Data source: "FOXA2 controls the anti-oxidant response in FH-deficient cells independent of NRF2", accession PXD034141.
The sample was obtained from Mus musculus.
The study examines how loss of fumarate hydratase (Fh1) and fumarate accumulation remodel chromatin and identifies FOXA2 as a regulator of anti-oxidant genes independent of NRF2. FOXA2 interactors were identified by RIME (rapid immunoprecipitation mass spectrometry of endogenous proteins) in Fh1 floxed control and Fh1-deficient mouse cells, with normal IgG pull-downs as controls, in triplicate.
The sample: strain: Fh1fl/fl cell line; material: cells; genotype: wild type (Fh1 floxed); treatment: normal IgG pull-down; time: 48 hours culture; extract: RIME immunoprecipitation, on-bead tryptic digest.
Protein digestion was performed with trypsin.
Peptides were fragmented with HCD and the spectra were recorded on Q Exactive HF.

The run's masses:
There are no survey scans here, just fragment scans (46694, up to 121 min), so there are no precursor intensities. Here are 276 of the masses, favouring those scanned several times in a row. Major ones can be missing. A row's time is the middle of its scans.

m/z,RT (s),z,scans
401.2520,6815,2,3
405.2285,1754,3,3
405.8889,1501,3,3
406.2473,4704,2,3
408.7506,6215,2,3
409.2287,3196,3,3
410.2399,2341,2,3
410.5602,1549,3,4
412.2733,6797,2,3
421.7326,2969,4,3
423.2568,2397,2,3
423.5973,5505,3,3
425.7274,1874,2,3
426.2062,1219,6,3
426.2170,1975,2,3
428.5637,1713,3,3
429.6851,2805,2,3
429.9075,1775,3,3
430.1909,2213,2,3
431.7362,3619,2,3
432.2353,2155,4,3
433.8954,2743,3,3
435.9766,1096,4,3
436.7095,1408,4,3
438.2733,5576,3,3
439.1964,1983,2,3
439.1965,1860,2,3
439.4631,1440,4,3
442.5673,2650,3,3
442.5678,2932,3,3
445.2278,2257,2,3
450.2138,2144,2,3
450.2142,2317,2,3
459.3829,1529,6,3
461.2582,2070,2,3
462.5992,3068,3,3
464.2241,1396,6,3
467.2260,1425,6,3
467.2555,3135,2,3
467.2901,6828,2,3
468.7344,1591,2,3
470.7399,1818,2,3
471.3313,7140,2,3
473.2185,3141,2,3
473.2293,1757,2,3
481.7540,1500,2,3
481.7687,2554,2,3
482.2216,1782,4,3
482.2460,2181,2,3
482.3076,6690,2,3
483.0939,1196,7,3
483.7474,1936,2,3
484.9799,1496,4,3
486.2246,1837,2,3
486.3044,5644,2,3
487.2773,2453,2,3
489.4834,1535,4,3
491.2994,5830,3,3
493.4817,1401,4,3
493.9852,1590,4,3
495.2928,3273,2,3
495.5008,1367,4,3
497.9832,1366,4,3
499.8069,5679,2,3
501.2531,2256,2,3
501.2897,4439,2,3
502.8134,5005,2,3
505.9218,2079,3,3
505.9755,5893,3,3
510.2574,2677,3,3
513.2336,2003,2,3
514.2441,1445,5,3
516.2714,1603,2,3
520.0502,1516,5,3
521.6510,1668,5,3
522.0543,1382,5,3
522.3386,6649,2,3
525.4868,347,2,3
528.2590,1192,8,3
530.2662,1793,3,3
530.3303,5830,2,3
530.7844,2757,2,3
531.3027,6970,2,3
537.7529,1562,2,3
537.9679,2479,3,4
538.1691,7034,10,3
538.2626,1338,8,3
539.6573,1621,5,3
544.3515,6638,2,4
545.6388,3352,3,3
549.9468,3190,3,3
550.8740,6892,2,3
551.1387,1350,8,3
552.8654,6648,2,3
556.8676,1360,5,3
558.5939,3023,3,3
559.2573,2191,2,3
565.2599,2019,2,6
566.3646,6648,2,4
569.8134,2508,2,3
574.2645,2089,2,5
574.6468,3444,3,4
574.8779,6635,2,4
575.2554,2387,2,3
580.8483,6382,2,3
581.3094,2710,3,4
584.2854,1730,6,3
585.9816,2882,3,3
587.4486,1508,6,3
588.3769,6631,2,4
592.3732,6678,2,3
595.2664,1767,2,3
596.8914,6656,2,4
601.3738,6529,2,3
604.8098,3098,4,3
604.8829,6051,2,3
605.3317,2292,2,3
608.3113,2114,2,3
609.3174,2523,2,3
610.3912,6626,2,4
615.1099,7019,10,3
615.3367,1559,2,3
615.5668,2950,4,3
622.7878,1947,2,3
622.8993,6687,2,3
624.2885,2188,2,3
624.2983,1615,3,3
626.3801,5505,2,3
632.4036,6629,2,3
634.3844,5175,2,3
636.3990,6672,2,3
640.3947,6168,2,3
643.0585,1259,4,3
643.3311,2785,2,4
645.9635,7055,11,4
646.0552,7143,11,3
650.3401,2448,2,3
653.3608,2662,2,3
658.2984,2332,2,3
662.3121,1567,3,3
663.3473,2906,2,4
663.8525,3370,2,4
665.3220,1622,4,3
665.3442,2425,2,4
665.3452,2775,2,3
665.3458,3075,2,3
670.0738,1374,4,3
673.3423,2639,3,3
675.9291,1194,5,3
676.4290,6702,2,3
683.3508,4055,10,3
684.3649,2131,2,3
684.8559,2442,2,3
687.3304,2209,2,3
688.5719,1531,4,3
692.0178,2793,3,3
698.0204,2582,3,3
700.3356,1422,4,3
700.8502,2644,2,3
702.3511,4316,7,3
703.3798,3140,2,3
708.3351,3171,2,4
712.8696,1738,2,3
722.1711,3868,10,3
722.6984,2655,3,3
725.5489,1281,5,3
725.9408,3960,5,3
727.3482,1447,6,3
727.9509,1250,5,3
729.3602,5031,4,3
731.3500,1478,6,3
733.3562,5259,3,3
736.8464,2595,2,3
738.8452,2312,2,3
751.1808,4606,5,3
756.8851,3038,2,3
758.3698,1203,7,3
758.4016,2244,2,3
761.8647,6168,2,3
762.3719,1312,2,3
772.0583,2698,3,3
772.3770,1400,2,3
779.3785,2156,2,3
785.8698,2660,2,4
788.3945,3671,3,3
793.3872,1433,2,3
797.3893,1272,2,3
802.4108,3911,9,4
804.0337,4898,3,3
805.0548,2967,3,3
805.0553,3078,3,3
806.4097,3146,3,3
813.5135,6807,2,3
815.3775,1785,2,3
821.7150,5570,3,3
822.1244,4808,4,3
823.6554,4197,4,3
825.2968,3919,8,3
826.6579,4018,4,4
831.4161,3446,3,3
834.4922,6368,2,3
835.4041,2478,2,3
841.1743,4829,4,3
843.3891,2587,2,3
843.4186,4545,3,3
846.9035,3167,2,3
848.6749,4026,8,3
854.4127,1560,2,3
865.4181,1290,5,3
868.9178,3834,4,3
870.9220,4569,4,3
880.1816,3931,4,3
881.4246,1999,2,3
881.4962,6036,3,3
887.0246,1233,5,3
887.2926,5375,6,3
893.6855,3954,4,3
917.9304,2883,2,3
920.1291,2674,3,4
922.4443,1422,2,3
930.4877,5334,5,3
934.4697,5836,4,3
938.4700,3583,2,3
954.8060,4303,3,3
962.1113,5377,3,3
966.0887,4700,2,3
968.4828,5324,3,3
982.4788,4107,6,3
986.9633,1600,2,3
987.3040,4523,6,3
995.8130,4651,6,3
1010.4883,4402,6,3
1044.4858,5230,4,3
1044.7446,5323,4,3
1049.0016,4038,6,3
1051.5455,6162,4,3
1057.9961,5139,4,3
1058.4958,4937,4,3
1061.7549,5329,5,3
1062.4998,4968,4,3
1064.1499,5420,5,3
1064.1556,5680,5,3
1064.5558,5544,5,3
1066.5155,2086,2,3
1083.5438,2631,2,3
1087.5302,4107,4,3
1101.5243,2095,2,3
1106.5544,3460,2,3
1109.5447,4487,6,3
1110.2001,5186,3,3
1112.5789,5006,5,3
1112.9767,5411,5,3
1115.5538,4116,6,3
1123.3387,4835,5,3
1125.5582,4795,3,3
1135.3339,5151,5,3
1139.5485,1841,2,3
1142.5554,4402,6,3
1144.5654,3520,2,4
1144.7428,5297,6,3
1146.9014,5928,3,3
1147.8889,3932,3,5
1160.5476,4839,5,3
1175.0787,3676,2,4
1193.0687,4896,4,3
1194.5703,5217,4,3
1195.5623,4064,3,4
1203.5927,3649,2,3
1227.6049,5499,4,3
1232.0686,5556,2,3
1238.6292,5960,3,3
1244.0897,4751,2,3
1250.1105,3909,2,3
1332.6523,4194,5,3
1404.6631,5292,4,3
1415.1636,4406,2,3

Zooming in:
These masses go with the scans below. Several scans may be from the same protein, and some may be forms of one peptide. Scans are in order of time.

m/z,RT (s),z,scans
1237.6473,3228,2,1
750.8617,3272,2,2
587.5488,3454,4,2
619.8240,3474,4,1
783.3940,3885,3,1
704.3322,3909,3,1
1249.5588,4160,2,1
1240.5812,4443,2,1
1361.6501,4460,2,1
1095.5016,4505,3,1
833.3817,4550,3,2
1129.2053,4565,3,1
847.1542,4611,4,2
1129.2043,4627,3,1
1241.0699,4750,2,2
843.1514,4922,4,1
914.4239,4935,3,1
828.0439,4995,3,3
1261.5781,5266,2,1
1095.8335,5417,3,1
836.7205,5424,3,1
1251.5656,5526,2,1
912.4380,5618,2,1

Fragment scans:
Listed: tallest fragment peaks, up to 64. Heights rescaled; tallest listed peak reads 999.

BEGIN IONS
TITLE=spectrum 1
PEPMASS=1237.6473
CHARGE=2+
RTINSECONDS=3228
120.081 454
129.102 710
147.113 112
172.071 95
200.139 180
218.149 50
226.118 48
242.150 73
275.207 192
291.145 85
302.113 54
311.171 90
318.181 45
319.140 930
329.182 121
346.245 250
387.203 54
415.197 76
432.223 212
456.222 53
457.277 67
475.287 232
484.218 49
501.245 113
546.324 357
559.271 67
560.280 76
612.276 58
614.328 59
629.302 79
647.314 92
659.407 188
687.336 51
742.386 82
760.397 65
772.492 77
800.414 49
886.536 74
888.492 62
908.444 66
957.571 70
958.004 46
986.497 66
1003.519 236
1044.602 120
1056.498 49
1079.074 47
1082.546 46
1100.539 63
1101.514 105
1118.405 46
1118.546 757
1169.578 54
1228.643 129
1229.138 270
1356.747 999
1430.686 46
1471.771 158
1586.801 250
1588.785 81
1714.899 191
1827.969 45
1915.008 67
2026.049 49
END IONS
Peaks accounted for:
| m/z | ion |
|---|---|
| 147.113 | y_1 |
| 275.207 | y_2 |
| 346.245 | y_3 |
| 475.287 | y_4 |
| 546.324 | y_5 |
| 659.407 | y_6 |
| 772.492 | y_7 |
| 886.536 | y_8 |
| 957.571 | y_9 |
| 1044.602 | y_10 |
| 1356.747 | y_13 |
| 1471.771 | y_14 |
| 1586.801 | y_15 |
| 1714.899 | y_16 |
| 1827.969 | y_17 |
| 1915.008 | y_18 |
| 958.004 | y_18(2+) |
| 172.071 | b_2 |
| 319.140 | b_3 |
| 432.223 | b_4 |
| 560.280 | b_5 |
| 647.314 | b_6 |
| 760.397 | b_7 |
| 888.492 | b_8 |
| 1003.519 | b_9 |
| 1118.546 | b_10 |
| 1430.686 | b_13 |
| 908.444 | b_17(2+) |
| 1100.539 | b_21(2+) |
| 129.102 | y_1-H2O |
| 457.277 | y_4-H2O |
| 2026.049 | y_19-NH3 |
| 302.113 | b_3-NH3 |
| 415.197 | b_4-NH3 |
| 629.302 | b_6-H2O |
| 742.386 | b_7-H2O |
| 986.497 | b_9-NH3 |
| 1101.514 | b_10-NH3 |
| 291.145 | a_3 |
| 1228.643 | parent-H2O(2+) |
| 1229.138 | parent-NH3(2+) |
| 200.139 | int. AK |
| 242.150 | int. IQ |
| 311.171 | int. IQS-H2O |
| 318.181 | int. GFI |
| 329.182 | int. IQS |
| 120.081 | imm(F) |
Potential peptides:
1) NGFIQSLKDDPSQSANLLAEAKK, probability 99%
Source protein: Immunoglobulin G-binding protein A (spa, P38507, Staphylococcus aureus), a common contaminant

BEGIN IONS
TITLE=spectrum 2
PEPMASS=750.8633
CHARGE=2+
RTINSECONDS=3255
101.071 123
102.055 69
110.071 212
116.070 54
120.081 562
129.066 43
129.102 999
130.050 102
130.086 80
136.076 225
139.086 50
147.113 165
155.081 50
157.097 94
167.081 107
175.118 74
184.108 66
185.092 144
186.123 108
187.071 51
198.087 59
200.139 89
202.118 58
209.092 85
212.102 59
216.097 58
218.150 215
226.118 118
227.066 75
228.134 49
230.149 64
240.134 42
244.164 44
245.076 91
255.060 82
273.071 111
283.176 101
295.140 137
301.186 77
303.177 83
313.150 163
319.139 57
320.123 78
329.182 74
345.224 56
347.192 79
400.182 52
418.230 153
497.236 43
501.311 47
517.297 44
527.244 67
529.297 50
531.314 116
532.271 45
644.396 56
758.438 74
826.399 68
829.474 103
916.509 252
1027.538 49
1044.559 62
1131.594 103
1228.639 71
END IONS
Peaks accounted for:
| m/z | ion |
|---|---|
| 147.113 | y_1 |
| 218.150 | y_2 |
| 347.192 | y_3 |
| 418.230 | y_4 |
| 531.314 | y_5 |
| 644.396 | y_6 |
| 758.438 | y_7 |
| 829.474 | y_8 |
| 916.509 | y_9 |
| 1044.559 | y_10 |
| 1131.594 | y_11 |
| 1228.639 | y_12 |
| 273.071 | b_2 |
| 129.102 | y_1-H2O |
| 130.086 | y_1-NH3 |
| 200.139 | y_2-H2O |
| 329.182 | y_3-H2O |
| 1027.538 | y_10-NH3 |
| 255.060 | b_2-H2O |
| 130.050 | a_1 |
| 245.076 | a_2 |
| 295.140 | int. PSQ-H2O |
| 313.150 | int. PSQ |
| 400.182 | int. PSQS |
| 101.071 | imm(Q) |
| 102.055 | imm(E) |
Potential peptides:
1) [+42.0106]-DDPSQSANLLAEAK, probability 85%
2) something else, probability 15%
Source protein: Immunoglobulin G-binding protein A (spa, P38507, Staphylococcus aureus), a common contaminant

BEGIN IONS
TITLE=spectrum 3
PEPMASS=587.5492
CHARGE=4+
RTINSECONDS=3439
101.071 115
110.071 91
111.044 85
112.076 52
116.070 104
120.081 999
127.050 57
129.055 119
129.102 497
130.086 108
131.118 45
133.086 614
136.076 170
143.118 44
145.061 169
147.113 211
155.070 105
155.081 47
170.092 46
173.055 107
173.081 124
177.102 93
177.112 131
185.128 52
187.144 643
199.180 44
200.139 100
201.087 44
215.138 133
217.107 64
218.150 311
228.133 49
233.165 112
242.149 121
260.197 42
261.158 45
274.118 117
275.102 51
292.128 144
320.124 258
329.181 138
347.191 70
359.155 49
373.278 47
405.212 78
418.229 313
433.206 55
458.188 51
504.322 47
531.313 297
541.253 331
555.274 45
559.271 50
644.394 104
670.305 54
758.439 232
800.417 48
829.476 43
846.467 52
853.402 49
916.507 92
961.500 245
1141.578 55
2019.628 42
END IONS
Compared with scan 2, the neutral mass is about 846.46 Da heavier. Recurring here: that scan's y_2, y_3, y_4, y_5, y_6, y_7, y_8 and y_9.
Peaks accounted for:
| m/z | ion |
|---|---|
| 147.113 | y_1 |
| 218.150 | y_2 |
| 347.191 | y_3 |
| 418.229 | y_4 |
| 531.313 | y_5 |
| 644.394 | y_6 |
| 758.439 | y_7 |
| 829.476 | y_8 |
| 916.507 | y_9 |
| 173.055 | b_2 |
| 320.124 | b_3 |
| 433.206 | b_4 |
| 129.102 | y_1-H2O |
| 130.086 | y_1-NH3 |
| 200.139 | y_2-H2O |
| 329.181 | y_3-H2O |
| 145.061 | a_2 |
| 292.128 | a_3 |
| 405.212 | a_4 |
| 185.128 | int. LA |
| 201.087 | int. AE |
| 228.133 | int. NL |
| 233.165 | int. FI-CO |
| 242.149 | int. IQ |
| 261.158 | int. FI |
| 359.155 | int. KDD |
| 101.071 | imm(Q) |
| 120.081 | imm(F) |
Potential peptides:
1) N[+0.9840]GFIQSLKDDPSQSANLLAEAK, probability 98%
Source protein: Immunoglobulin G-binding protein A (spa, P38507, Staphylococcus aureus), a common contaminant

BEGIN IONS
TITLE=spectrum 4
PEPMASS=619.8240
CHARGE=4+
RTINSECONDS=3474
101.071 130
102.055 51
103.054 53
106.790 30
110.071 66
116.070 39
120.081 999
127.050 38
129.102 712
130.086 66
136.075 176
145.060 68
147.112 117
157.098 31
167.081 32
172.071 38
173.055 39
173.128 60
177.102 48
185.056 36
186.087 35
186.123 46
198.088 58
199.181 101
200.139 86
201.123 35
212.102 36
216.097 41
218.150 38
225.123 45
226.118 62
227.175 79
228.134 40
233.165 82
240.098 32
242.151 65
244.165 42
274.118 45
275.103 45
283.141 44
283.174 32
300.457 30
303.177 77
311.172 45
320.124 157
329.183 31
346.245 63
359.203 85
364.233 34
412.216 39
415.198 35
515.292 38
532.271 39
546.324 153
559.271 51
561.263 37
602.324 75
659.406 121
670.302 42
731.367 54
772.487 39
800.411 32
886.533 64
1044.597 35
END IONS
Peaks accounted for:
| m/z | ion |
|---|---|
| 147.112 | y_1 |
| 346.245 | y_3 |
| 546.324 | y_5 |
| 659.406 | y_6 |
| 772.487 | y_7 |
| 886.533 | y_8 |
| 1044.597 | y_10 |
| 173.055 | b_2 |
| 320.124 | b_3 |
| 561.263 | b_5 |
| 129.102 | y_1-H2O |
| 130.086 | y_1-NH3 |
| 415.198 | b_4-H2O |
| 145.060 | a_2 |
| 311.172 | int. IQS-H2O |
| 329.183 | int. IQS |
| 101.071 | imm(Q) |
| 102.055 | imm(E) |
| 120.081 | imm(F) |
Potential peptides:
1) N[+0.9840]GFIQSLKDDPSQSANLLAEAKK picked at isotope +1, probability 90%
Source protein: Immunoglobulin G-binding protein A (spa, P38507, Staphylococcus aureus), a common contaminant

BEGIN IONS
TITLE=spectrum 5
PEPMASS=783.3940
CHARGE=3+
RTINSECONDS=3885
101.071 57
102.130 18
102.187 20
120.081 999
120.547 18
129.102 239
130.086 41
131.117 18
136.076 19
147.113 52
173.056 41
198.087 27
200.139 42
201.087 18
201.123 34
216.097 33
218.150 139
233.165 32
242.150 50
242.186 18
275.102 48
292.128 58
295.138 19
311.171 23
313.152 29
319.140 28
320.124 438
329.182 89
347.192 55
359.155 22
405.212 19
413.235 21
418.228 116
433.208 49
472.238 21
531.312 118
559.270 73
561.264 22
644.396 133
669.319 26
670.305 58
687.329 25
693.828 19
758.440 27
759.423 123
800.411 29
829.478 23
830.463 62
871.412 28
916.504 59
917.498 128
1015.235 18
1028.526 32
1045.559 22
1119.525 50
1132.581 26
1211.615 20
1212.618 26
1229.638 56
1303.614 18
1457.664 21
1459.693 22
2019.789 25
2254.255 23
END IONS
Compared with scan 3, the neutral mass is about 0.99 Da heavier. Recurring here: that scan's b_3, b_4, y_1, y_2, y_3, y_4, y_5 and y_6. Shifted by that mass: scan 3's y_7 to 759.423, y_8 to 830.463, y_9 to 917.498.
Peaks accounted for:
| m/z | ion |
|---|---|
| 147.113 | y_1 |
| 218.150 | y_2 |
| 347.192 | y_3 |
| 418.228 | y_4 |
| 531.312 | y_5 |
| 644.396 | y_6 |
| 759.423 | y_7 |
| 830.463 | y_8 |
| 917.498 | y_9 |
| 1045.559 | y_10 |
| 1132.581 | y_11 |
| 1229.638 | y_12 |
| 1459.693 | y_14 |
| 173.056 | b_2 |
| 320.124 | b_3 |
| 433.208 | b_4 |
| 561.264 | b_5 |
| 1119.525 | b_10 |
| 1303.614 | b_12 |
| 129.102 | y_1-H2O |
| 130.086 | y_1-NH3 |
| 200.139 | y_2-H2O |
| 201.123 | y_2-NH3 |
| 329.182 | y_3-H2O |
| 1028.526 | y_10-NH3 |
| 1211.615 | y_12-H2O |
| 1212.618 | y_12-NH3 |
| 292.128 | a_3 |
| 405.212 | a_4 |
| 198.087 | int. QS-H2O |
| 201.087 | int. AE |
| 216.097 | int. QS |
| 242.150 | int. IQ |
| 242.186 | int. LK |
| 295.138 | int. PSQ-H2O |
| 313.152 | int. PSQ |
| 359.155 | int. KDD |
| 472.238 | int. LKDD |
| 101.071 | imm(Q) |
| 120.081 | imm(F) |
Potential peptides:
1) N[+0.9840]GFIQSLKDDPSQSAN[+0.9840]LLAEAK, probability 95%
Source protein: Immunoglobulin G-binding protein A (spa, P38507, Staphylococcus aureus), a common contaminant

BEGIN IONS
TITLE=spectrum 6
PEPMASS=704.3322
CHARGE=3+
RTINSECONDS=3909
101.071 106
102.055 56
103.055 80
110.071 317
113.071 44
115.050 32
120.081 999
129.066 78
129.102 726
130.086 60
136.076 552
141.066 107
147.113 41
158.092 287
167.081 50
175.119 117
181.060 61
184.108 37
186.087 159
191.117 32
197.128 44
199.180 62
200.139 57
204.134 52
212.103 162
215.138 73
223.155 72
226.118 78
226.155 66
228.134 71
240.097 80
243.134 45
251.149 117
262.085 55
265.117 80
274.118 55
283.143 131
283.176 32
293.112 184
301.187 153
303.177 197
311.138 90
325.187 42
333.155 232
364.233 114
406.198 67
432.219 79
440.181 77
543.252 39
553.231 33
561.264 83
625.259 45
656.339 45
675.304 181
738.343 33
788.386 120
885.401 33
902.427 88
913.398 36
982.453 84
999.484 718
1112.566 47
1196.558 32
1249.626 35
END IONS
Peaks accounted for:
| m/z | ion |
|---|---|
| 175.119 | y_1 |
| 303.177 | y_2 |
| 432.219 | y_3 |
| 561.264 | y_4 |
| 675.304 | y_5 |
| 788.386 | y_6 |
| 902.427 | y_7 |
| 999.484 | y_8 |
| 186.087 | b_2 |
| 333.155 | b_3 |
| 625.259 | b_5 |
| 738.343 | b_6 |
| 543.252 | y_4-H2O |
| 885.401 | y_7-NH3 |
| 982.453 | y_8-NH3 |
| 1196.558 | y_10-CH4SO |
| 158.092 | a_2 |
| 184.108 | int. PN-CO |
| 200.139 | int. LN-CO |
| 212.103 | int. PN |
| 215.138 | int. EI-CO |
| 228.134 | int. LN |
| 243.134 | int. EI |
| 262.085 | int. NM[+15.9949] |
| 265.117 | int. YE-CO |
| 283.143 | int. FY-CO |
| 293.112 | int. YE |
| 311.138 | int. FY |
| 325.187 | int. PNL |
| 406.198 | int. YEI |
| 440.181 | int. FYE |
| 101.071 | imm(Q) |
| 102.055 | imm(E) |
| 120.081 | imm(F) |
| 136.076 | imm(Y) |
Potential peptides:
1) NAFYEILNM[+15.9949]PNLNEEQR, probability 99%
Source protein: Immunoglobulin G-binding protein A (spa, P38507, Staphylococcus aureus), a common contaminant

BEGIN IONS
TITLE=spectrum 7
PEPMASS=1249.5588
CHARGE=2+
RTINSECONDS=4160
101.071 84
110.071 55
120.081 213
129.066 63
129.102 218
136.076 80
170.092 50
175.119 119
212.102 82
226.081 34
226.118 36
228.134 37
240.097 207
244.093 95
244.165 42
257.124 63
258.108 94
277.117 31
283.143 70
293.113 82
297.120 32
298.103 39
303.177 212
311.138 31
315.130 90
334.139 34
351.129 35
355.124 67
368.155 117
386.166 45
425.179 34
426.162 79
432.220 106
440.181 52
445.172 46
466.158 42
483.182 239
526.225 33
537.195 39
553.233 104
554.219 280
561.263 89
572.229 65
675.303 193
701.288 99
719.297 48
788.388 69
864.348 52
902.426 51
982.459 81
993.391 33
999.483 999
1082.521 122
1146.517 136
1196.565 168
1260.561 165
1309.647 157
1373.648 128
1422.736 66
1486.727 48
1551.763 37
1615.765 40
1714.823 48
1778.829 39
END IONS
Peaks accounted for:
| m/z | ion |
|---|---|
| 175.119 | y_1 |
| 303.177 | y_2 |
| 432.220 | y_3 |
| 561.263 | y_4 |
| 675.303 | y_5 |
| 788.388 | y_6 |
| 902.426 | y_7 |
| 999.483 | y_8 |
| 1146.517 | y_9 |
| 1260.561 | y_10 |
| 1373.648 | y_11 |
| 1486.727 | y_12 |
| 1615.765 | y_13 |
| 1778.829 | y_14 |
| 258.108 | b_2 |
| 386.166 | b_3 |
| 572.229 | b_5 |
| 719.297 | b_6 |
| 982.459 | y_8-NH3 |
| 1082.521 | y_9-CH4SO |
| 1196.565 | y_10-CH4SO |
| 1309.647 | y_11-CH4SO |
| 1422.736 | y_12-CH4SO |
| 1551.763 | y_13-CH4SO |
| 240.097 | b_2-H2O |
| 368.155 | b_3-H2O |
| 483.182 | b_4-H2O |
| 554.219 | b_5-H2O |
| 701.288 | b_6-H2O |
| 864.348 | b_7-H2O |
| 993.391 | b_8-H2O |
| 212.102 | int. PN |
| 228.134 | int. LN |
| 244.093 | int. QN[+0.9840] |
| 257.124 | int. QQ |
| 283.143 | int. FY-CO |
| 293.113 | int. YE |
| 311.138 | int. FY |
| 315.130 | int. QN[+0.9840]A |
| 334.139 | int. N[+0.9840]AF |
| 440.181 | int. FYE |
| 101.071 | imm(Q) |
| 120.081 | imm(F) |
| 136.076 | imm(Y) |
Potential peptides:
1) EQQN[+0.9840]AFYEILNM[+15.9949]PNLNEEQR picked at isotope +1, probability 90%
Source protein: Immunoglobulin G-binding protein A (spa, P38507, Staphylococcus aureus), a common contaminant

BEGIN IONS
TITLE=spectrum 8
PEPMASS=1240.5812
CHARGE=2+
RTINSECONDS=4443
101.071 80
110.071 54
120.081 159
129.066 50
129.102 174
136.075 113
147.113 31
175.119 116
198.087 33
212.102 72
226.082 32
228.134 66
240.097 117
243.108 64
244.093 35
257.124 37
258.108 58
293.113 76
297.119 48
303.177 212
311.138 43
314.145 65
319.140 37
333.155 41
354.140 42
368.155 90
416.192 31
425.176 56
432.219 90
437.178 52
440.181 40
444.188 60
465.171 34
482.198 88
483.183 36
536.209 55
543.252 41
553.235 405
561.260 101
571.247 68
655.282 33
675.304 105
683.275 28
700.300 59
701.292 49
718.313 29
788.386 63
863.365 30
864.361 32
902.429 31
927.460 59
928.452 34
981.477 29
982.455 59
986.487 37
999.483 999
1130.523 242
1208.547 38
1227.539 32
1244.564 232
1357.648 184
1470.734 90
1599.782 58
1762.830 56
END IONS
Against scan 6, the neutral mass is about 369.17 Da heavier. Shared peaks include scan 6's y_1, y_2, y_3, y_4, y_5, y_6, y_7 and y_8.
Peaks accounted for:
| m/z | ion |
|---|---|
| 175.119 | y_1 |
| 303.177 | y_2 |
| 432.219 | y_3 |
| 561.260 | y_4 |
| 675.304 | y_5 |
| 788.386 | y_6 |
| 902.429 | y_7 |
| 999.483 | y_8 |
| 1130.523 | y_9 |
| 1244.564 | y_10 |
| 1357.648 | y_11 |
| 1470.734 | y_12 |
| 1599.782 | y_13 |
| 1762.830 | y_14 |
| 258.108 | b_2 |
| 571.247 | b_5 |
| 718.313 | b_6 |
| 543.252 | y_4-H2O |
| 981.477 | y_8-H2O |
| 982.455 | y_8-NH3 |
| 1227.539 | y_10-NH3 |
| 240.097 | b_2-H2O |
| 368.155 | b_3-H2O |
| 482.198 | b_4-H2O |
| 483.183 | b_4-NH3 |
| 553.235 | b_5-H2O |
| 700.300 | b_6-H2O |
| 701.292 | b_6-NH3 |
| 863.365 | b_7-H2O |
| 212.102 | int. PN |
| 226.082 | int. NE-H2O |
| 228.134 | int. LN |
| 243.108 | int. QN |
| 244.093 | int. NE |
| 257.124 | int. QQ |
| 293.113 | int. YE |
| 311.138 | int. FY |
| 314.145 | int. QNA |
| 333.155 | int. NAF |
| 440.181 | int. FYE |
| 101.071 | imm(Q) |
| 120.081 | imm(F) |
| 136.075 | imm(Y) |
| 864.361 | b_7-H2O M+1 |
Potential peptides:
1) EQQNAFYEILNMPNLNEEQR, probability 99%
Source protein: Immunoglobulin G-binding protein A (spa, P38507, Staphylococcus aureus), a common contaminant

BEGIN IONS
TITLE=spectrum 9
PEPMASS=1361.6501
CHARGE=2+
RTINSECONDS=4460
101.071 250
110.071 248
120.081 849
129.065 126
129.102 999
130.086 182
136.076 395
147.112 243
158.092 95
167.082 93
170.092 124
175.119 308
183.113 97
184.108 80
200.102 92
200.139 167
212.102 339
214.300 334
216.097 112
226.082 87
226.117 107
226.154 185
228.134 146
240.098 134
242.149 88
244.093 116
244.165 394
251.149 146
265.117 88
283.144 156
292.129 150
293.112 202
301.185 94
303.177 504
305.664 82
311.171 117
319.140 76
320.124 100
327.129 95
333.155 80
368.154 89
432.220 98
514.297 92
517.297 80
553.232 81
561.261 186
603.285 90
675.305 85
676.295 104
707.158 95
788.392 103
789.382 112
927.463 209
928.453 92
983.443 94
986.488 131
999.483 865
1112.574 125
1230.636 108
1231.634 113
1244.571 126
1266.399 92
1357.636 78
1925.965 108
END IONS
Relative to scan 8, this peptide measures about 242.14 Da heavier. The peaks in common include that scan's y_2, y_3, y_4, y_5, y_6, y_8, y_10 and y_11.
Peaks accounted for:
| m/z | ion |
|---|---|
| 175.119 | y_1 |
| 303.177 | y_2 |
| 432.220 | y_3 |
| 561.261 | y_4 |
| 675.305 | y_5 |
| 788.392 | y_6 |
| 999.483 | y_8 |
| 1244.571 | y_10 |
| 1357.636 | y_11 |
| 158.092 | y_1-NH3 |
| 226.117 | b_2-NH3 |
| 333.155 | int. NAF |
| 101.071 | imm(Q) |
| 120.081 | imm(F) |
| 136.076 | imm(Y) |
Potential peptides:
1) NKEQQNAFYEILNMPNLNEEQR, probability 90%
Source protein: Immunoglobulin G-binding protein A (spa, P38507, Staphylococcus aureus), a common contaminant

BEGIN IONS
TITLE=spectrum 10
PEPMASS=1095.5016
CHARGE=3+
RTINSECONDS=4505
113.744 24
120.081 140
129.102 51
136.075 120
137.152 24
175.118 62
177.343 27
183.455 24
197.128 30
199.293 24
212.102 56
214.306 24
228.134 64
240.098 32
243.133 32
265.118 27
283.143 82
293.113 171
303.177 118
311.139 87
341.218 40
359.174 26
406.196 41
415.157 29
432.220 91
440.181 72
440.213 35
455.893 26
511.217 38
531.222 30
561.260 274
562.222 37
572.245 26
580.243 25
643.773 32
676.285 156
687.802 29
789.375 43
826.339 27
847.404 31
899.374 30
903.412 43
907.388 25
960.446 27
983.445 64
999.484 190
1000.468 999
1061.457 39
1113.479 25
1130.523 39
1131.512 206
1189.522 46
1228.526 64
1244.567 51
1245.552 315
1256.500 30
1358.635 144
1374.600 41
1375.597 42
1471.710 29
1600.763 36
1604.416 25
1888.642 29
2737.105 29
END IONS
Against scan 9, the neutral mass is about 562.20 Da heavier. Shared peaks include scan 9's y_1, y_2, y_3 and y_4.
Peaks accounted for:
| m/z | ion |
|---|---|
| 175.118 | y_1 |
| 303.177 | y_2 |
| 432.220 | y_3 |
| 561.260 | y_4 |
| 676.285 | y_5 |
| 789.375 | y_6 |
| 903.412 | y_7 |
| 1000.468 | y_8 |
| 1131.512 | y_9 |
| 1245.552 | y_10 |
| 1358.635 | y_11 |
| 1471.710 | y_12 |
| 1600.763 | y_13 |
| 415.157 | b_4 |
| 562.222 | b_5 |
| 1061.457 | b_9 |
| 1189.522 | b_10 |
| 1374.600 | b_12 |
| 687.802 | b_12(2+) |
| 907.388 | b_15(2+) |
| 983.445 | y_8-NH3 |
| 1228.526 | y_10-NH3 |
| 643.773 | b_11-NH3(2+) |
| 212.102 | int. PN |
| 228.134 | int. LN |
| 243.133 | int. EI |
| 265.118 | int. YE-CO |
| 283.143 | int. FY-CO |
| 293.113 | int. YE |
| 311.139 | int. FY |
| 341.218 | int. ILN |
| 359.174 | int. LNM |
| 406.196 | int. YEI |
| 440.181 | int. FYE |
| 440.213 | int. PNLN[+0.9840] |
| 511.217 | int. AFYE |
| 120.081 | imm(F) |
| 136.075 | imm(Y) |
| 1375.597 | b_12 M+1 |
Potential peptides:
1) ADNNFNKEQQNAFYEILNMPNLN[+0.9840]EEQR, probability 99%
Source protein: Immunoglobulin G-binding protein A (spa, P38507, Staphylococcus aureus), a common contaminant

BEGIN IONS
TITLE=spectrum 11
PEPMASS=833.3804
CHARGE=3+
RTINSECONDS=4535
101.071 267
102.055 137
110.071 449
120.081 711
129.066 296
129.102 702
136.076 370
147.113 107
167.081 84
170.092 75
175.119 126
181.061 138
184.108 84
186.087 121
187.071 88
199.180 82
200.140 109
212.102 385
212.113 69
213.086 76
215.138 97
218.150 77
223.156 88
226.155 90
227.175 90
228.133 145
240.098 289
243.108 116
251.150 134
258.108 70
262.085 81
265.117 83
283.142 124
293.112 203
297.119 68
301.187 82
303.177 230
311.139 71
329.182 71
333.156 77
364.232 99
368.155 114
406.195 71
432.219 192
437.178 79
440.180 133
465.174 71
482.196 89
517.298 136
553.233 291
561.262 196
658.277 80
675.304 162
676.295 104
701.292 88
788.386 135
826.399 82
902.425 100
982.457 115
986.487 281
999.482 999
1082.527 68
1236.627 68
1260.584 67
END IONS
Peaks accounted for:
| m/z | ion |
|---|---|
| 175.119 | y_1 |
| 303.177 | y_2 |
| 432.219 | y_3 |
| 561.262 | y_4 |
| 675.304 | y_5 |
| 788.386 | y_6 |
| 902.425 | y_7 |
| 999.482 | y_8 |
| 258.108 | b_2 |
| 658.277 | y_5-NH3 |
| 982.457 | y_8-NH3 |
| 1082.527 | y_9-CH4SO |
| 240.098 | b_2-H2O |
| 368.155 | b_3-H2O |
| 482.196 | b_4-H2O |
| 553.233 | b_5-H2O |
| 701.292 | b_6-NH3 |
| 102.055 | a_1 |
| 184.108 | int. PN-CO |
| 186.087 | int. NA |
| 199.180 | int. IL-CO |
| 200.140 | int. NL-CO |
| 212.102 | int. PN |
| 227.175 | int. IL |
| 228.133 | int. NL |
| 243.108 | int. QN |
| 265.117 | int. YE-CO |
| 283.142 | int. FY-CO |
| 293.112 | int. YE |
| 311.139 | int. FY |
| 333.156 | int. NAF |
| 406.195 | int. YEI |
| 440.180 | int. FYE |
| 101.071 | imm(Q) |
| 120.081 | imm(F) |
| 136.076 | imm(Y) |
Potential peptides:
1) EQQNAFYEILN[+0.9840]M[+15.9949]PNLNEEQR picked at isotope +1, probability 90%
Source protein: Immunoglobulin G-binding protein A (spa, P38507, Staphylococcus aureus), a common contaminant

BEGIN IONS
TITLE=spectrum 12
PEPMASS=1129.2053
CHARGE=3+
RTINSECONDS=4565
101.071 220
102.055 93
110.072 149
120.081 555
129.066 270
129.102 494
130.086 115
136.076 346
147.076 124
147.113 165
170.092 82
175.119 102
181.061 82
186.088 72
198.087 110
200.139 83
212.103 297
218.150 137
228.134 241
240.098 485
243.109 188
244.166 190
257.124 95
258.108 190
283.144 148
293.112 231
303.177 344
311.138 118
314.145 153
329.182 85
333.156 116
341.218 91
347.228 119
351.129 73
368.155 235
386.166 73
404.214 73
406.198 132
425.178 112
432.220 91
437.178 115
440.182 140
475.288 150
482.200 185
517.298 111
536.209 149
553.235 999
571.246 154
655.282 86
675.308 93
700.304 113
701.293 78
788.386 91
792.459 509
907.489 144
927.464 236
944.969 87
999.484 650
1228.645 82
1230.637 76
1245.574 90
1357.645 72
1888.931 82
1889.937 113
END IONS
Peaks accounted for:
| m/z | ion |
|---|---|
| 147.113 | y_1 |
| 347.228 | y_3 |
| 475.288 | y_4 |
| 792.459 | y_7 |
| 907.489 | y_8 |
| 1888.931 | y_16 |
| 944.969 | y_16(2+) |
| 258.108 | b_2 |
| 386.166 | b_3 |
| 571.246 | b_5 |
| 129.102 | y_1-H2O |
| 130.086 | y_1-NH3 |
| 240.098 | b_2-H2O |
| 368.155 | b_3-H2O |
| 482.200 | b_4-H2O |
| 553.235 | b_5-H2O |
| 700.304 | b_6-H2O |
| 701.293 | b_6-NH3 |
| 102.055 | a_1 |
| 186.088 | int. NA |
| 200.139 | int. LN-CO |
| 228.134 | int. LN |
| 243.109 | int. QN |
| 257.124 | int. QQ |
| 283.144 | int. FY-CO |
| 293.112 | int. YE |
| 311.138 | int. FY |
| 314.145 | int. QNA |
| 329.182 | int. IQS |
| 333.156 | int. NAF |
| 341.218 | int. ILN |
| 406.198 | int. YEI |
| 440.182 | int. FYE |
| 101.071 | imm(Q) |
| 120.081 | imm(F) |
| 136.076 | imm(Y) |
| 1889.937 | y_16 M+1 |
Potential peptides:
1) EQQNAFYEILNM[+15.9949]PN[+0.9840]LNEEQRN[+0.9840]GFIQSLK, probability 40%
2) EQQNAFYEILNM[+15.9949]PNLN[+0.9840]EEQRN[+0.9840]GFIQSLK, probability 30%
3) EQQNAFYEILNM[+15.9949]PNLNEEQ[+0.9840]RN[+0.9840]GFIQSLK, probability 15%
4) something else, probability 15%
Source protein: Immunoglobulin G-binding protein A (spa, P38507, Staphylococcus aureus), a common contaminant

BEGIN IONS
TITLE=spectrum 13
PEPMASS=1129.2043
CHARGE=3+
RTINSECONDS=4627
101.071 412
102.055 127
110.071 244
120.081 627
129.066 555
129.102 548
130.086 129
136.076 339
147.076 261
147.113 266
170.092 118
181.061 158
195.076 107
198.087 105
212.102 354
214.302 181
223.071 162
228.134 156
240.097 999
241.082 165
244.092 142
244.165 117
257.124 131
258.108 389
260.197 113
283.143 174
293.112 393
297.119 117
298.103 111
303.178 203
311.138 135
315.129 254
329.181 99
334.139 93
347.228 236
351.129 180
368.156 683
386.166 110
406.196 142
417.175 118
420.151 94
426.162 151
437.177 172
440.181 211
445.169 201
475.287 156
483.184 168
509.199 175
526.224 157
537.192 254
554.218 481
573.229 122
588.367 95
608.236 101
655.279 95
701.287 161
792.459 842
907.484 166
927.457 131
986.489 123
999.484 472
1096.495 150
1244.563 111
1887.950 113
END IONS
Peaks accounted for:
| m/z | ion |
|---|---|
| 147.113 | y_1 |
| 260.197 | y_2 |
| 347.228 | y_3 |
| 475.287 | y_4 |
| 588.367 | y_5 |
| 792.459 | y_7 |
| 907.484 | y_8 |
| 1887.950 | y_16 |
| 258.108 | b_2 |
| 386.166 | b_3 |
| 129.102 | y_1-H2O |
| 130.086 | y_1-NH3 |
| 240.097 | b_2-H2O |
| 241.082 | b_2-NH3 |
| 368.156 | b_3-H2O |
| 483.184 | b_4-H2O |
| 554.218 | b_5-H2O |
| 701.287 | b_6-H2O |
| 102.055 | a_1 |
| 212.102 | int. PN |
| 228.134 | int. LN |
| 244.092 | int. QN[+0.9840] |
| 257.124 | int. QQ |
| 283.143 | int. FY-CO |
| 293.112 | int. YE |
| 311.138 | int. FY |
| 315.129 | int. QN[+0.9840]A |
| 329.181 | int. IQS |
| 334.139 | int. N[+0.9840]AF |
| 406.196 | int. YEI |
| 440.181 | int. FYE |
| 101.071 | imm(Q) |
| 120.081 | imm(F) |
| 136.076 | imm(Y) |
Potential peptides:
1) EQQN[+0.9840]AFYEILNM[+15.9949]PNLNEEQRN[+0.9840]GFIQSLK, probability 85%
2) something else, probability 15%
Source protein: Immunoglobulin G-binding protein A (spa, P38507, Staphylococcus aureus), a common contaminant

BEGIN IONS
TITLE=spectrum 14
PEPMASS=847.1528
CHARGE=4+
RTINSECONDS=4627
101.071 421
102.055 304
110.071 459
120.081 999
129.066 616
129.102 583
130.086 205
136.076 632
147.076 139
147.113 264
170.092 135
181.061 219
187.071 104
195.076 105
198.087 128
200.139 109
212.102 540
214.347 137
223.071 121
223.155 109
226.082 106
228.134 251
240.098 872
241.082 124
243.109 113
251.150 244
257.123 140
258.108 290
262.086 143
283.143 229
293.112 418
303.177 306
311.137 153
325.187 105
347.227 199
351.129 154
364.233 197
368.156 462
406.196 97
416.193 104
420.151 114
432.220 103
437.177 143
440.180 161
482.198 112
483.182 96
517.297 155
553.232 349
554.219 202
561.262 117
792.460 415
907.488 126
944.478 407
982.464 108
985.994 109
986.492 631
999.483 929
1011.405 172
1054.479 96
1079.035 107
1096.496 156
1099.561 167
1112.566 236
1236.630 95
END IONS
Peaks accounted for:
| m/z | ion |
|---|---|
| 147.113 | y_1 |
| 347.227 | y_3 |
| 792.460 | y_7 |
| 907.488 | y_8 |
| 944.478 | y_16(2+) |
| 258.108 | b_2 |
| 129.102 | y_1-H2O |
| 130.086 | y_1-NH3 |
| 240.098 | b_2-H2O |
| 241.082 | b_2-NH3 |
| 368.156 | b_3-H2O |
| 482.198 | b_4-H2O |
| 483.182 | b_4-NH3 |
| 553.232 | b_5-H2O |
| 554.219 | b_5-NH3 |
| 102.055 | a_1 |
| 325.187 | int. PNL |
| 406.196 | int. YEI |
| 440.180 | int. FYE |
| 101.071 | imm(Q) |
| 120.081 | imm(F) |
| 136.076 | imm(Y) |
Potential peptides:
1) EQQNAFYEILN[+0.9840]M[+15.9949]PNLNEEQRN[+0.9840]GFIQSLK, probability 20%
2) EQQN[+0.9840]AFYEILNM[+15.9949]PNLNEEQRN[+0.9840]GFIQSLK, probability 15%
3) EQQNAFYEILNM[+15.9949]PNLNEEQRN[+0.9840]GFIQSLK picked at isotope +1, probability 10%
4) something else, probability 55%
Source protein: Immunoglobulin G-binding protein A (spa, P38507, Staphylococcus aureus), a common contaminant, if the peptide is right

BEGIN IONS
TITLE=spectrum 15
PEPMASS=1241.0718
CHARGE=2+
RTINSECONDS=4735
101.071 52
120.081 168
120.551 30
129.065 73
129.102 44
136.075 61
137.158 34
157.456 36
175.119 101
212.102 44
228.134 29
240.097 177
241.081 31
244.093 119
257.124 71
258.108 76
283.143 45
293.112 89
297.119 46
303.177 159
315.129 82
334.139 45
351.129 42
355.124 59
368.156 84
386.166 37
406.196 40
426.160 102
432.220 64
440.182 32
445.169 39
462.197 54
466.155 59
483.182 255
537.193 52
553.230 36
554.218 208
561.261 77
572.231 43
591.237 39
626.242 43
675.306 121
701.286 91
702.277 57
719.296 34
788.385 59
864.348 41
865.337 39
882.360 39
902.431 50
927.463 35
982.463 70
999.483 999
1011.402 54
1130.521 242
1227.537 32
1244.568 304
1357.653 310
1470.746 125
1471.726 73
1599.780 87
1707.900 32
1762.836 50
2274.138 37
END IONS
Against scan 8, this peptide measures about 0.98 Da heavier. The peaks in common include that scan's y_7, y_8, y_9, y_10, y_11, y_12, y_13 and y_14. Shifted by that mass: that scan's b_5 to 572.231, b_6 to 719.296.
Peaks accounted for:
| m/z | ion |
|---|---|
| 175.119 | y_1 |
| 303.177 | y_2 |
| 432.220 | y_3 |
| 561.261 | y_4 |
| 675.306 | y_5 |
| 788.385 | y_6 |
| 902.431 | y_7 |
| 999.483 | y_8 |
| 1130.521 | y_9 |
| 1244.568 | y_10 |
| 1357.653 | y_11 |
| 1470.746 | y_12 |
| 1599.780 | y_13 |
| 1762.836 | y_14 |
| 258.108 | b_2 |
| 386.166 | b_3 |
| 572.231 | b_5 |
| 719.296 | b_6 |
| 882.360 | b_7 |
| 1011.402 | b_8 |
| 982.463 | y_8-NH3 |
| 1227.537 | y_10-NH3 |
| 240.097 | b_2-H2O |
| 241.081 | b_2-NH3 |
| 368.156 | b_3-H2O |
| 483.182 | b_4-H2O |
| 554.218 | b_5-H2O |
| 701.286 | b_6-H2O |
| 702.277 | b_6-NH3 |
| 864.348 | b_7-H2O |
| 865.337 | b_7-NH3 |
| 212.102 | int. PN |
| 228.134 | int. LN |
| 244.093 | int. QN[+0.9840] |
| 257.124 | int. QQ |
| 293.112 | int. YE |
| 315.129 | int. QN[+0.9840]A |
| 334.139 | int. N[+0.9840]AF |
| 406.196 | int. YEI |
| 440.182 | int. FYE |
| 462.197 | int. QN[+0.9840]AF |
| 101.071 | imm(Q) |
| 120.081 | imm(F) |
| 136.075 | imm(Y) |
Potential peptides:
1) EQQN[+0.9840]AFYEILNMPNLNEEQR, probability 99%
Source protein: Immunoglobulin G-binding protein A (spa, P38507, Staphylococcus aureus), a common contaminant

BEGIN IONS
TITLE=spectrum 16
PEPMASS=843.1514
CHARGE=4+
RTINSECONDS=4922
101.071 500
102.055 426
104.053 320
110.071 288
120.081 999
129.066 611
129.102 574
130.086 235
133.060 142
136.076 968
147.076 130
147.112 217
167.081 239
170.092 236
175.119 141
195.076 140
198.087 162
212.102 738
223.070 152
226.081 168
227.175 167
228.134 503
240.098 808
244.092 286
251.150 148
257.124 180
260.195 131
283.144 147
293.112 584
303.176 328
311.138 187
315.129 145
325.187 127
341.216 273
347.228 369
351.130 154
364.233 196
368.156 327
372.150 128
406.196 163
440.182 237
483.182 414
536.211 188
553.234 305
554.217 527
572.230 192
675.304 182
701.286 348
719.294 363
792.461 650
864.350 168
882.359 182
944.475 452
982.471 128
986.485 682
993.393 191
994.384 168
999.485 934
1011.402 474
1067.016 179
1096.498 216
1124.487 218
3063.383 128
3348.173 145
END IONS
Compared with scan 13, this peptide measures about 16.01 Da lighter. The peaks in common include that scan's y_1, y_2, y_3 and y_7.
Peaks accounted for:
| m/z | ion |
|---|---|
| 147.112 | y_1 |
| 260.195 | y_2 |
| 347.228 | y_3 |
| 792.461 | y_7 |
| 944.475 | y_16(2+) |
| 1067.016 | y_18(2+) |
| 572.230 | b_5 |
| 719.294 | b_6 |
| 882.359 | b_7 |
| 1011.402 | b_8 |
| 1124.487 | b_9 |
| 129.102 | y_1-H2O |
| 130.086 | y_1-NH3 |
| 240.098 | b_2-H2O |
| 368.156 | b_3-H2O |
| 483.182 | b_4-H2O |
| 554.217 | b_5-H2O |
| 701.286 | b_6-H2O |
| 864.350 | b_7-H2O |
| 993.393 | b_8-H2O |
| 994.384 | b_8-NH3 |
| 102.055 | a_1 |
| 1096.498 | a_9 |
| 212.102 | int. PN |
| 227.175 | int. IL |
| 228.134 | int. LN |
| 244.092 | int. QN[+0.9840] |
| 257.124 | int. QQ |
| 283.144 | int. FY-CO |
| 293.112 | int. YE |
| 311.138 | int. FY |
| 315.129 | int. QN[+0.9840]A |
| 325.187 | int. PNL |
| 341.216 | int. ILN |
| 372.150 | int. QQN[+0.9840] |
| 406.196 | int. YEI |
| 440.182 | int. FYE |
| 101.071 | imm(Q) |
| 104.053 | imm(M) |
| 120.081 | imm(F) |
| 136.076 | imm(Y) |
Potential peptides:
1) EQQN[+0.9840]AFYEILNMPNLNEEQRN[+0.9840]GFIQSLK, probability 60%
2) EQQN[+0.9840]AFYEILNMPN[+0.9840]LNEEQRNGFIQSLK, probability 10%
3) EQQN[+0.9840]AFYEILNMPNLN[+0.9840]EEQRNGFIQSLK, probability 10%
4) something else, probability 20%
Source protein: Immunoglobulin G-binding protein A (spa, P38507, Staphylococcus aureus), a common contaminant, if the peptide is right

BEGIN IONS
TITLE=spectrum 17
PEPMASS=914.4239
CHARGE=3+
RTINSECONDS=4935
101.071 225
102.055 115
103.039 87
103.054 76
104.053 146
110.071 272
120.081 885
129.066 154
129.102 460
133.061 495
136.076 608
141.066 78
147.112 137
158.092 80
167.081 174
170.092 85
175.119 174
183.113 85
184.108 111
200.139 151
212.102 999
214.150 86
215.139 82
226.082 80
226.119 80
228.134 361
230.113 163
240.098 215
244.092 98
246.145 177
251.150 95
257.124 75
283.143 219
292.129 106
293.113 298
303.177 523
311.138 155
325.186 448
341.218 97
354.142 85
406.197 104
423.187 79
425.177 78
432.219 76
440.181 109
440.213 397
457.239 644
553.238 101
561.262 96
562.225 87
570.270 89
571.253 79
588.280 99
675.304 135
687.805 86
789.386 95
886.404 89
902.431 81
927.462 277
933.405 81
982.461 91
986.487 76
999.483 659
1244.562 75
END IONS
Against scan 10, the neutral mass is about 543.23 Da lighter. The peaks in common include scan 10's b_5 and b_12(2+). Moved by the same mass: that scan's y_6 to 246.145 (y_2 here), y_8 to 457.239 (y_4 here), y_9 to 588.280 (y_5 here).
Peaks accounted for:
| m/z | ion |
|---|---|
| 133.061 | y_1 |
| 246.145 | y_2 |
| 457.239 | y_4 |
| 588.280 | y_5 |
| 562.225 | b_5 |
| 933.405 | b_8 |
| 687.805 | b_12(2+) |
| 228.134 | y_2-H2O |
| 440.213 | y_4-NH3 |
| 571.253 | y_5-NH3 |
| 325.186 | int. PNL |
| 341.218 | int. ILN |
| 406.197 | int. YEI |
| 440.181 | int. FYE |
| 101.071 | imm(Q) |
| 102.055 | imm(E) |
| 104.053 | imm(M) |
| 120.081 | imm(F) |
| 136.076 | imm(Y) |
Potential peptides:
1) ADNNFNKEQQNAFYEILNMPNLN, probability 90%
Source protein: Immunoglobulin G-binding protein A (spa, P38507, Staphylococcus aureus), a common contaminant

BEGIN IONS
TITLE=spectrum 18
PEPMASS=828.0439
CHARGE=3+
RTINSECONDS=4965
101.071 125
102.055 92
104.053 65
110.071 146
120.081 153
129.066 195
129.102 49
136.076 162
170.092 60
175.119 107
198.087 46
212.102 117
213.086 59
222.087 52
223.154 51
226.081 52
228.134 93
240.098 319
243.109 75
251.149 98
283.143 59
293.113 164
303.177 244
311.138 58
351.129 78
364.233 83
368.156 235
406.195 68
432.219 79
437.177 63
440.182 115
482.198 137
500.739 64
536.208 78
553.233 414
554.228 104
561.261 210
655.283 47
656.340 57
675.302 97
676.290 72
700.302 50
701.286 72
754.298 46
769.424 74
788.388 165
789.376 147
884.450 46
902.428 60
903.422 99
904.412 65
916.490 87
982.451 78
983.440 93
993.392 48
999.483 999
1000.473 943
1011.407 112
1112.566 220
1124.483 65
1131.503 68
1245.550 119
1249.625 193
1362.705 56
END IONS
Peaks accounted for: none made
Potential peptides: no peptide assigned

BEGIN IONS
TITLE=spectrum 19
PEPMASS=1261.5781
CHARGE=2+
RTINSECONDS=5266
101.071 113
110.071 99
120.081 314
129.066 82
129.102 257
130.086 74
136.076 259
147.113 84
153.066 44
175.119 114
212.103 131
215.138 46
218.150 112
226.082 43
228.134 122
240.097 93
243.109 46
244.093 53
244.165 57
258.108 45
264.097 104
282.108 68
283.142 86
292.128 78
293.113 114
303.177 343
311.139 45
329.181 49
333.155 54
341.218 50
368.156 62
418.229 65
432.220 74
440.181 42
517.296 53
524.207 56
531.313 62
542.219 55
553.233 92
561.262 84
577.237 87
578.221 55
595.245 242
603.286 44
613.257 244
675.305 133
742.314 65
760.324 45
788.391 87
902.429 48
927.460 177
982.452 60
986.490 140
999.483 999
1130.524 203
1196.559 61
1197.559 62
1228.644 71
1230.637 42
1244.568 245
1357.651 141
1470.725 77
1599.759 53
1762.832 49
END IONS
Peaks accounted for: none made
Potential peptides: not identified

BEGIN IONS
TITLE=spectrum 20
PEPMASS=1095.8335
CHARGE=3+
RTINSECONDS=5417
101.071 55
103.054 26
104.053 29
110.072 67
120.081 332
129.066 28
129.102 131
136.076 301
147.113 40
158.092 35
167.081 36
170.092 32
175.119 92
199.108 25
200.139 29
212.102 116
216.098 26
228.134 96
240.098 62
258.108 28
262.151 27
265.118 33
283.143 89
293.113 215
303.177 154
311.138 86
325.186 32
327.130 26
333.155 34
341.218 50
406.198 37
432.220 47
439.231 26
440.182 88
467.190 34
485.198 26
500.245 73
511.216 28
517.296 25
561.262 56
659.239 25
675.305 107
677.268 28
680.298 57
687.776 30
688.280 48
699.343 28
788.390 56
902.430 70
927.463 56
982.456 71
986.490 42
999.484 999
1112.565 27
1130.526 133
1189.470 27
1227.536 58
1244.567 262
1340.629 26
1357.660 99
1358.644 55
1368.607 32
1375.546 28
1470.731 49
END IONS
Peaks accounted for:
| m/z | ion |
|---|---|
| 175.119 | y_1 |
| 303.177 | y_2 |
| 432.220 | y_3 |
| 561.262 | y_4 |
| 675.305 | y_5 |
| 788.390 | y_6 |
| 902.430 | y_7 |
| 999.484 | y_8 |
| 500.245 | y_8(2+) |
| 1130.526 | y_9 |
| 1244.567 | y_10 |
| 1357.660 | y_11 |
| 1470.731 | y_12 |
| 158.092 | y_1-NH3 |
| 982.456 | y_8-NH3 |
| 1227.536 | y_10-NH3 |
| 1340.629 | y_11-NH3 |
| 659.239 | b_6-NH3 |
| 200.139 | int. LN-CO |
| 212.102 | int. PN |
| 228.134 | int. LN |
| 240.098 | int. EQ-H2O |
| 258.108 | int. EQ |
| 265.118 | int. YE-CO |
| 283.143 | int. FY-CO |
| 293.113 | int. YE |
| 311.138 | int. FY |
| 325.186 | int. PNL |
| 341.218 | int. ILN |
| 406.198 | int. YEI |
| 439.231 | int. PNLN |
| 440.182 | int. FYE |
| 511.216 | int. AFYE |
| 101.071 | imm(Q) |
| 104.053 | imm(M) |
| 120.081 | imm(F) |
| 136.076 | imm(Y) |
Potential peptides:
1) ADNNFNKEQQN[+0.9840]AFYEILNMPNLNEEQR picked at isotope +1, probability 45%
2) ADNNFNKEQ[+0.9840]QNAFYEILNMPNLNEEQR picked at isotope +1, probability 10%
3) ADNNFN[+0.9840]KEQQN[+0.9840]AFYEILNMPNLNEEQR, probability 5%
4) something else, probability 40%
Source protein: Immunoglobulin G-binding protein A (spa, P38507, Staphylococcus aureus), a common contaminant, if the peptide is right

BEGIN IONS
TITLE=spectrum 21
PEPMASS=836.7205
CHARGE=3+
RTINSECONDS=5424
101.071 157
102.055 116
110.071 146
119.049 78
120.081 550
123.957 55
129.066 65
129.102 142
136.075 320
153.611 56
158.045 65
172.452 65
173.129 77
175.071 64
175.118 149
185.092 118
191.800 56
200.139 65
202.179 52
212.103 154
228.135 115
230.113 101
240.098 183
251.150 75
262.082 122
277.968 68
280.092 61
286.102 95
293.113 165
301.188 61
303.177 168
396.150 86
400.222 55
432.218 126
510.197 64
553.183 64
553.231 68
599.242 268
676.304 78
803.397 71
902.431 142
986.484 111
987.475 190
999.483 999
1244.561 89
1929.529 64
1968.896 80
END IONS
Peaks accounted for:
| m/z | ion |
|---|---|
| 175.118 | y_1 |
| 303.177 | y_2 |
| 432.218 | y_3 |
| 902.431 | y_7 |
| 999.483 | y_8 |
| 1244.561 | y_10 |
| 158.045 | b_1 |
| 286.102 | b_2 |
| 599.242 | b_5 |
| 396.150 | b_3-H2O |
| 510.197 | b_4-H2O |
| 200.139 | int. LN-CO |
| 212.103 | int. PN |
| 228.135 | int. LN |
| 293.113 | int. YE |
| 101.071 | imm(Q) |
| 102.055 | imm(E) |
| 120.081 | imm(F) |
| 136.075 | imm(Y) |
Potential peptides:
1) [+27.9949]-EQQNAFYEILNMPNLNEEQR, probability 40%
2) something else, probability 60%
Source protein: Immunoglobulin G-binding protein A (spa, P38507, Staphylococcus aureus), a common contaminant, if the peptide is right

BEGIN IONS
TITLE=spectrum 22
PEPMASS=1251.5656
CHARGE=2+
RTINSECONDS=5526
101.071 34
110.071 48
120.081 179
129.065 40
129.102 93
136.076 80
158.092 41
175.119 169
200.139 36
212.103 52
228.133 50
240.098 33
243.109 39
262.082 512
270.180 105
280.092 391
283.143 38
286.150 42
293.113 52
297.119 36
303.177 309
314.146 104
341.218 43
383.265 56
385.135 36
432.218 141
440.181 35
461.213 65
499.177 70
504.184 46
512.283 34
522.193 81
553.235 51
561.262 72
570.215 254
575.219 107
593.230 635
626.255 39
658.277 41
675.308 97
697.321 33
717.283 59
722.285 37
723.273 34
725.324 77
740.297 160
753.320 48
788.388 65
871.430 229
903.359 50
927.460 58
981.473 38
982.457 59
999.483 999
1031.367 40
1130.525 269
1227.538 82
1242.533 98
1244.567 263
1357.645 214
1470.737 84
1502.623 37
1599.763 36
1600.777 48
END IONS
Relative to scan 8, the neutral mass is about 21.97 Da heavier. Recurring here: that scan's y_5, y_6, y_8, y_9, y_10, y_11, y_12 and y_13. Moved by the same mass: that scan's b_5 to 593.230, b_6 to 740.297.
Peaks accounted for:
| m/z | ion |
|---|---|
| 175.119 | y_1 |
| 303.177 | y_2 |
| 432.218 | y_3 |
| 561.262 | y_4 |
| 675.308 | y_5 |
| 788.388 | y_6 |
| 999.483 | y_8 |
| 1130.525 | y_9 |
| 1244.567 | y_10 |
| 1357.645 | y_11 |
| 1470.737 | y_12 |
| 1599.763 | y_13 |
| 280.092 | b_2 |
| 522.193 | b_4 |
| 593.230 | b_5 |
| 740.297 | b_6 |
| 903.359 | b_7 |
| 158.092 | y_1-NH3 |
| 286.150 | y_2-NH3 |
| 658.277 | y_5-NH3 |
| 981.473 | y_8-H2O |
| 982.457 | y_8-NH3 |
| 1227.538 | y_10-NH3 |
| 262.082 | b_2-H2O |
| 504.184 | b_4-H2O |
| 575.219 | b_5-H2O |
| 722.285 | b_6-H2O |
| 723.273 | b_6-NH3 |
| 200.139 | int. LN-CO |
| 212.103 | int. PN |
| 228.133 | int. LN |
| 243.109 | int. QN |
| 293.113 | int. YE |
| 314.146 | int. QNA |
| 341.218 | int. ILN |
| 440.181 | int. FYE |
| 461.213 | int. QNAF |
| 101.071 | imm(Q) |
| 120.081 | imm(F) |
| 136.076 | imm(Y) |
| 1600.777 | y_13 M+1 |
Potential peptides:
1) EQQNAFYEILNMPNLNEEQR with a sodium ion in place of a proton (+21.982 Da) (unlocalised), probability 90%
Source protein: Immunoglobulin G-binding protein A (spa, P38507, Staphylococcus aureus), a common contaminant

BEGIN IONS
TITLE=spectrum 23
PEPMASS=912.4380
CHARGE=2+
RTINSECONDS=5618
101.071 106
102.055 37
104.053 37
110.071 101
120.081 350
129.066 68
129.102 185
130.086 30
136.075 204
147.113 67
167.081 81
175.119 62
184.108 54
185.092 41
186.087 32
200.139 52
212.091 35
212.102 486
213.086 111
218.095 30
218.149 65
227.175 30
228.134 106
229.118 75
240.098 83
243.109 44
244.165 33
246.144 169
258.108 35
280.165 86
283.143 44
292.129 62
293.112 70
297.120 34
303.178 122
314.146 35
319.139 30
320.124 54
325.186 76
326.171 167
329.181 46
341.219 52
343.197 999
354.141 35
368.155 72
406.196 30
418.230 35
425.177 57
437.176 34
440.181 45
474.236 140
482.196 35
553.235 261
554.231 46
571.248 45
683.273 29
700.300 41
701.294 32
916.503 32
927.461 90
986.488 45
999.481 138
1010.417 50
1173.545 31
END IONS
Against scan 8, this peptide measures about 656.29 Da lighter. Shared peaks include scan 8's b_2 and b_5. Moved by the same mass: scan 8's y_7 to 246.144 (y_2 here), y_8 to 343.197 (y_3 here), y_9 to 474.236 (y_4 here).
Peaks accounted for:
| m/z | ion |
|---|---|
| 246.144 | y_2 |
| 343.197 | y_3 |
| 474.236 | y_4 |
| 258.108 | b_2 |
| 571.248 | b_5 |
| 1010.417 | b_8 |
| 228.134 | y_2-H2O |
| 229.118 | y_2-NH3 |
| 325.186 | y_3-H2O |
| 326.171 | y_3-NH3 |
| 240.098 | b_2-H2O |
| 368.155 | b_3-H2O |
| 482.196 | b_4-H2O |
| 553.235 | b_5-H2O |
| 700.300 | b_6-H2O |
| 102.055 | a_1 |
| 184.108 | int. PN-CO |
| 186.087 | int. NA |
| 212.102 | int. PN |
| 227.175 | int. IL |
| 243.109 | int. QN |
| 293.112 | int. YE |
| 314.146 | int. QNA |
| 341.219 | int. ILN |
| 406.196 | int. YEI |
| 440.181 | int. FYE |
| 101.071 | imm(Q) |
| 104.053 | imm(M) |
| 120.081 | imm(F) |
| 136.075 | imm(Y) |
Potential peptides:
1) EQQNAFYEILNMPNL, probability 90%
Source protein: Immunoglobulin G-binding protein A (spa, P38507, Staphylococcus aureus), a common contaminant

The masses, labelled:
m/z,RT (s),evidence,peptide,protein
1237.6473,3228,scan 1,NGFIQSLKDDPSQSANLLAEAKK,"spa of Staphylococcus aureus, a contaminant"
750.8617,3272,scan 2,[+42.0106]-DDPSQSANLLAEAK,"spa of Staphylococcus aureus, a contaminant"
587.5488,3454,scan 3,N[+0.9840]GFIQSLKDDPSQSANLLAEAK,"spa of Staphylococcus aureus, a contaminant"
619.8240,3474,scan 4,N[+0.9840]GFIQSLKDDPSQSANLLAEAKK picked at isotope +1,"spa of Staphylococcus aureus, a contaminant"
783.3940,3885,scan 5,N[+0.9840]GFIQSLKDDPSQSAN[+0.9840]LLAEAK,"spa of Staphylococcus aureus, a contaminant"
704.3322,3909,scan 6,NAFYEILNM[+15.9949]PNLNEEQR,"spa of Staphylococcus aureus, a contaminant"
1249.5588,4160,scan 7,EQQN[+0.9840]AFYEILNM[+15.9949]PNLNEEQR picked at isotope +1,"spa of Staphylococcus aureus, a contaminant"
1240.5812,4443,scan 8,EQQNAFYEILNMPNLNEEQR,"spa of Staphylococcus aureus, a contaminant"
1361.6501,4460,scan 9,NKEQQNAFYEILNMPNLNEEQR,"spa of Staphylococcus aureus, a contaminant"
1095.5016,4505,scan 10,ADNNFNKEQQNAFYEILNMPNLN[+0.9840]EEQR,"spa of Staphylococcus aureus, a contaminant"
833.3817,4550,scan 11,EQQNAFYEILN[+0.9840]M[+15.9949]PNLNEEQR picked at isotope +1,"spa of Staphylococcus aureus, a contaminant"
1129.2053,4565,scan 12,EQQNAFYEILNM[+15.9949]PN[+0.9840]LNEEQRN[+0.9840]GFIQSLK (site uncertain),"spa of Staphylococcus aureus, a contaminant"
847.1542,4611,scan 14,EQQNAFYEILN[+0.9840]M[+15.9949]PNLNEEQRN[+0.9840]GFIQSLK (only a guess),"spa of Staphylococcus aureus, a contaminant, if the peptide is right"
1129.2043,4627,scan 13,EQQN[+0.9840]AFYEILNM[+15.9949]PNLNEEQRN[+0.9840]GFIQSLK,"spa of Staphylococcus aureus, a contaminant"
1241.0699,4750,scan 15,EQQN[+0.9840]AFYEILNMPNLNEEQR,"spa of Staphylococcus aureus, a contaminant"
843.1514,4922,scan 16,EQQN[+0.9840]AFYEILNMPNLNEEQRN[+0.9840]GFIQSLK (uncertain),"spa of Staphylococcus aureus, a contaminant, if the peptide is right"
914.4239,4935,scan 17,ADNNFNKEQQNAFYEILNMPNLN,"spa of Staphylococcus aureus, a contaminant"
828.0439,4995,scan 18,unlabelled,-
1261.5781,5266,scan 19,unlabelled,-
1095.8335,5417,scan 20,ADNNFNKEQQN[+0.9840]AFYEILNMPNLNEEQR picked at isotope +1 (only a guess),"spa of Staphylococcus aureus, a contaminant, if the peptide is right"
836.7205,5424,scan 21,[+27.9949]-EQQNAFYEILNMPNLNEEQR (only a guess),"spa of Staphylococcus aureus, a contaminant, if the peptide is right"
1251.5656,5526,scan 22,EQQNAFYEILNMPNLNEEQR with a sodium ion in place of a proton (+21.982 Da); the site is not settled,"spa of Staphylococcus aureus, a contaminant"
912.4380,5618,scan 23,EQQNAFYEILNMPNL,"spa of Staphylococcus aureus, a contaminant"

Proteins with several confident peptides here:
- Scans 1, 2, 3, 4, 5, 6, 7, 8, 9, 10, 11, 12, 13, 15, 17, 22 and 23: 10 peptides of Immunoglobulin G-binding protein A (spa, P38507, Staphylococcus aureus), a common contaminant. These scans cover residues 154-203 of its 508 residues. Scans 14, 16, 20 and 21 may belong here too.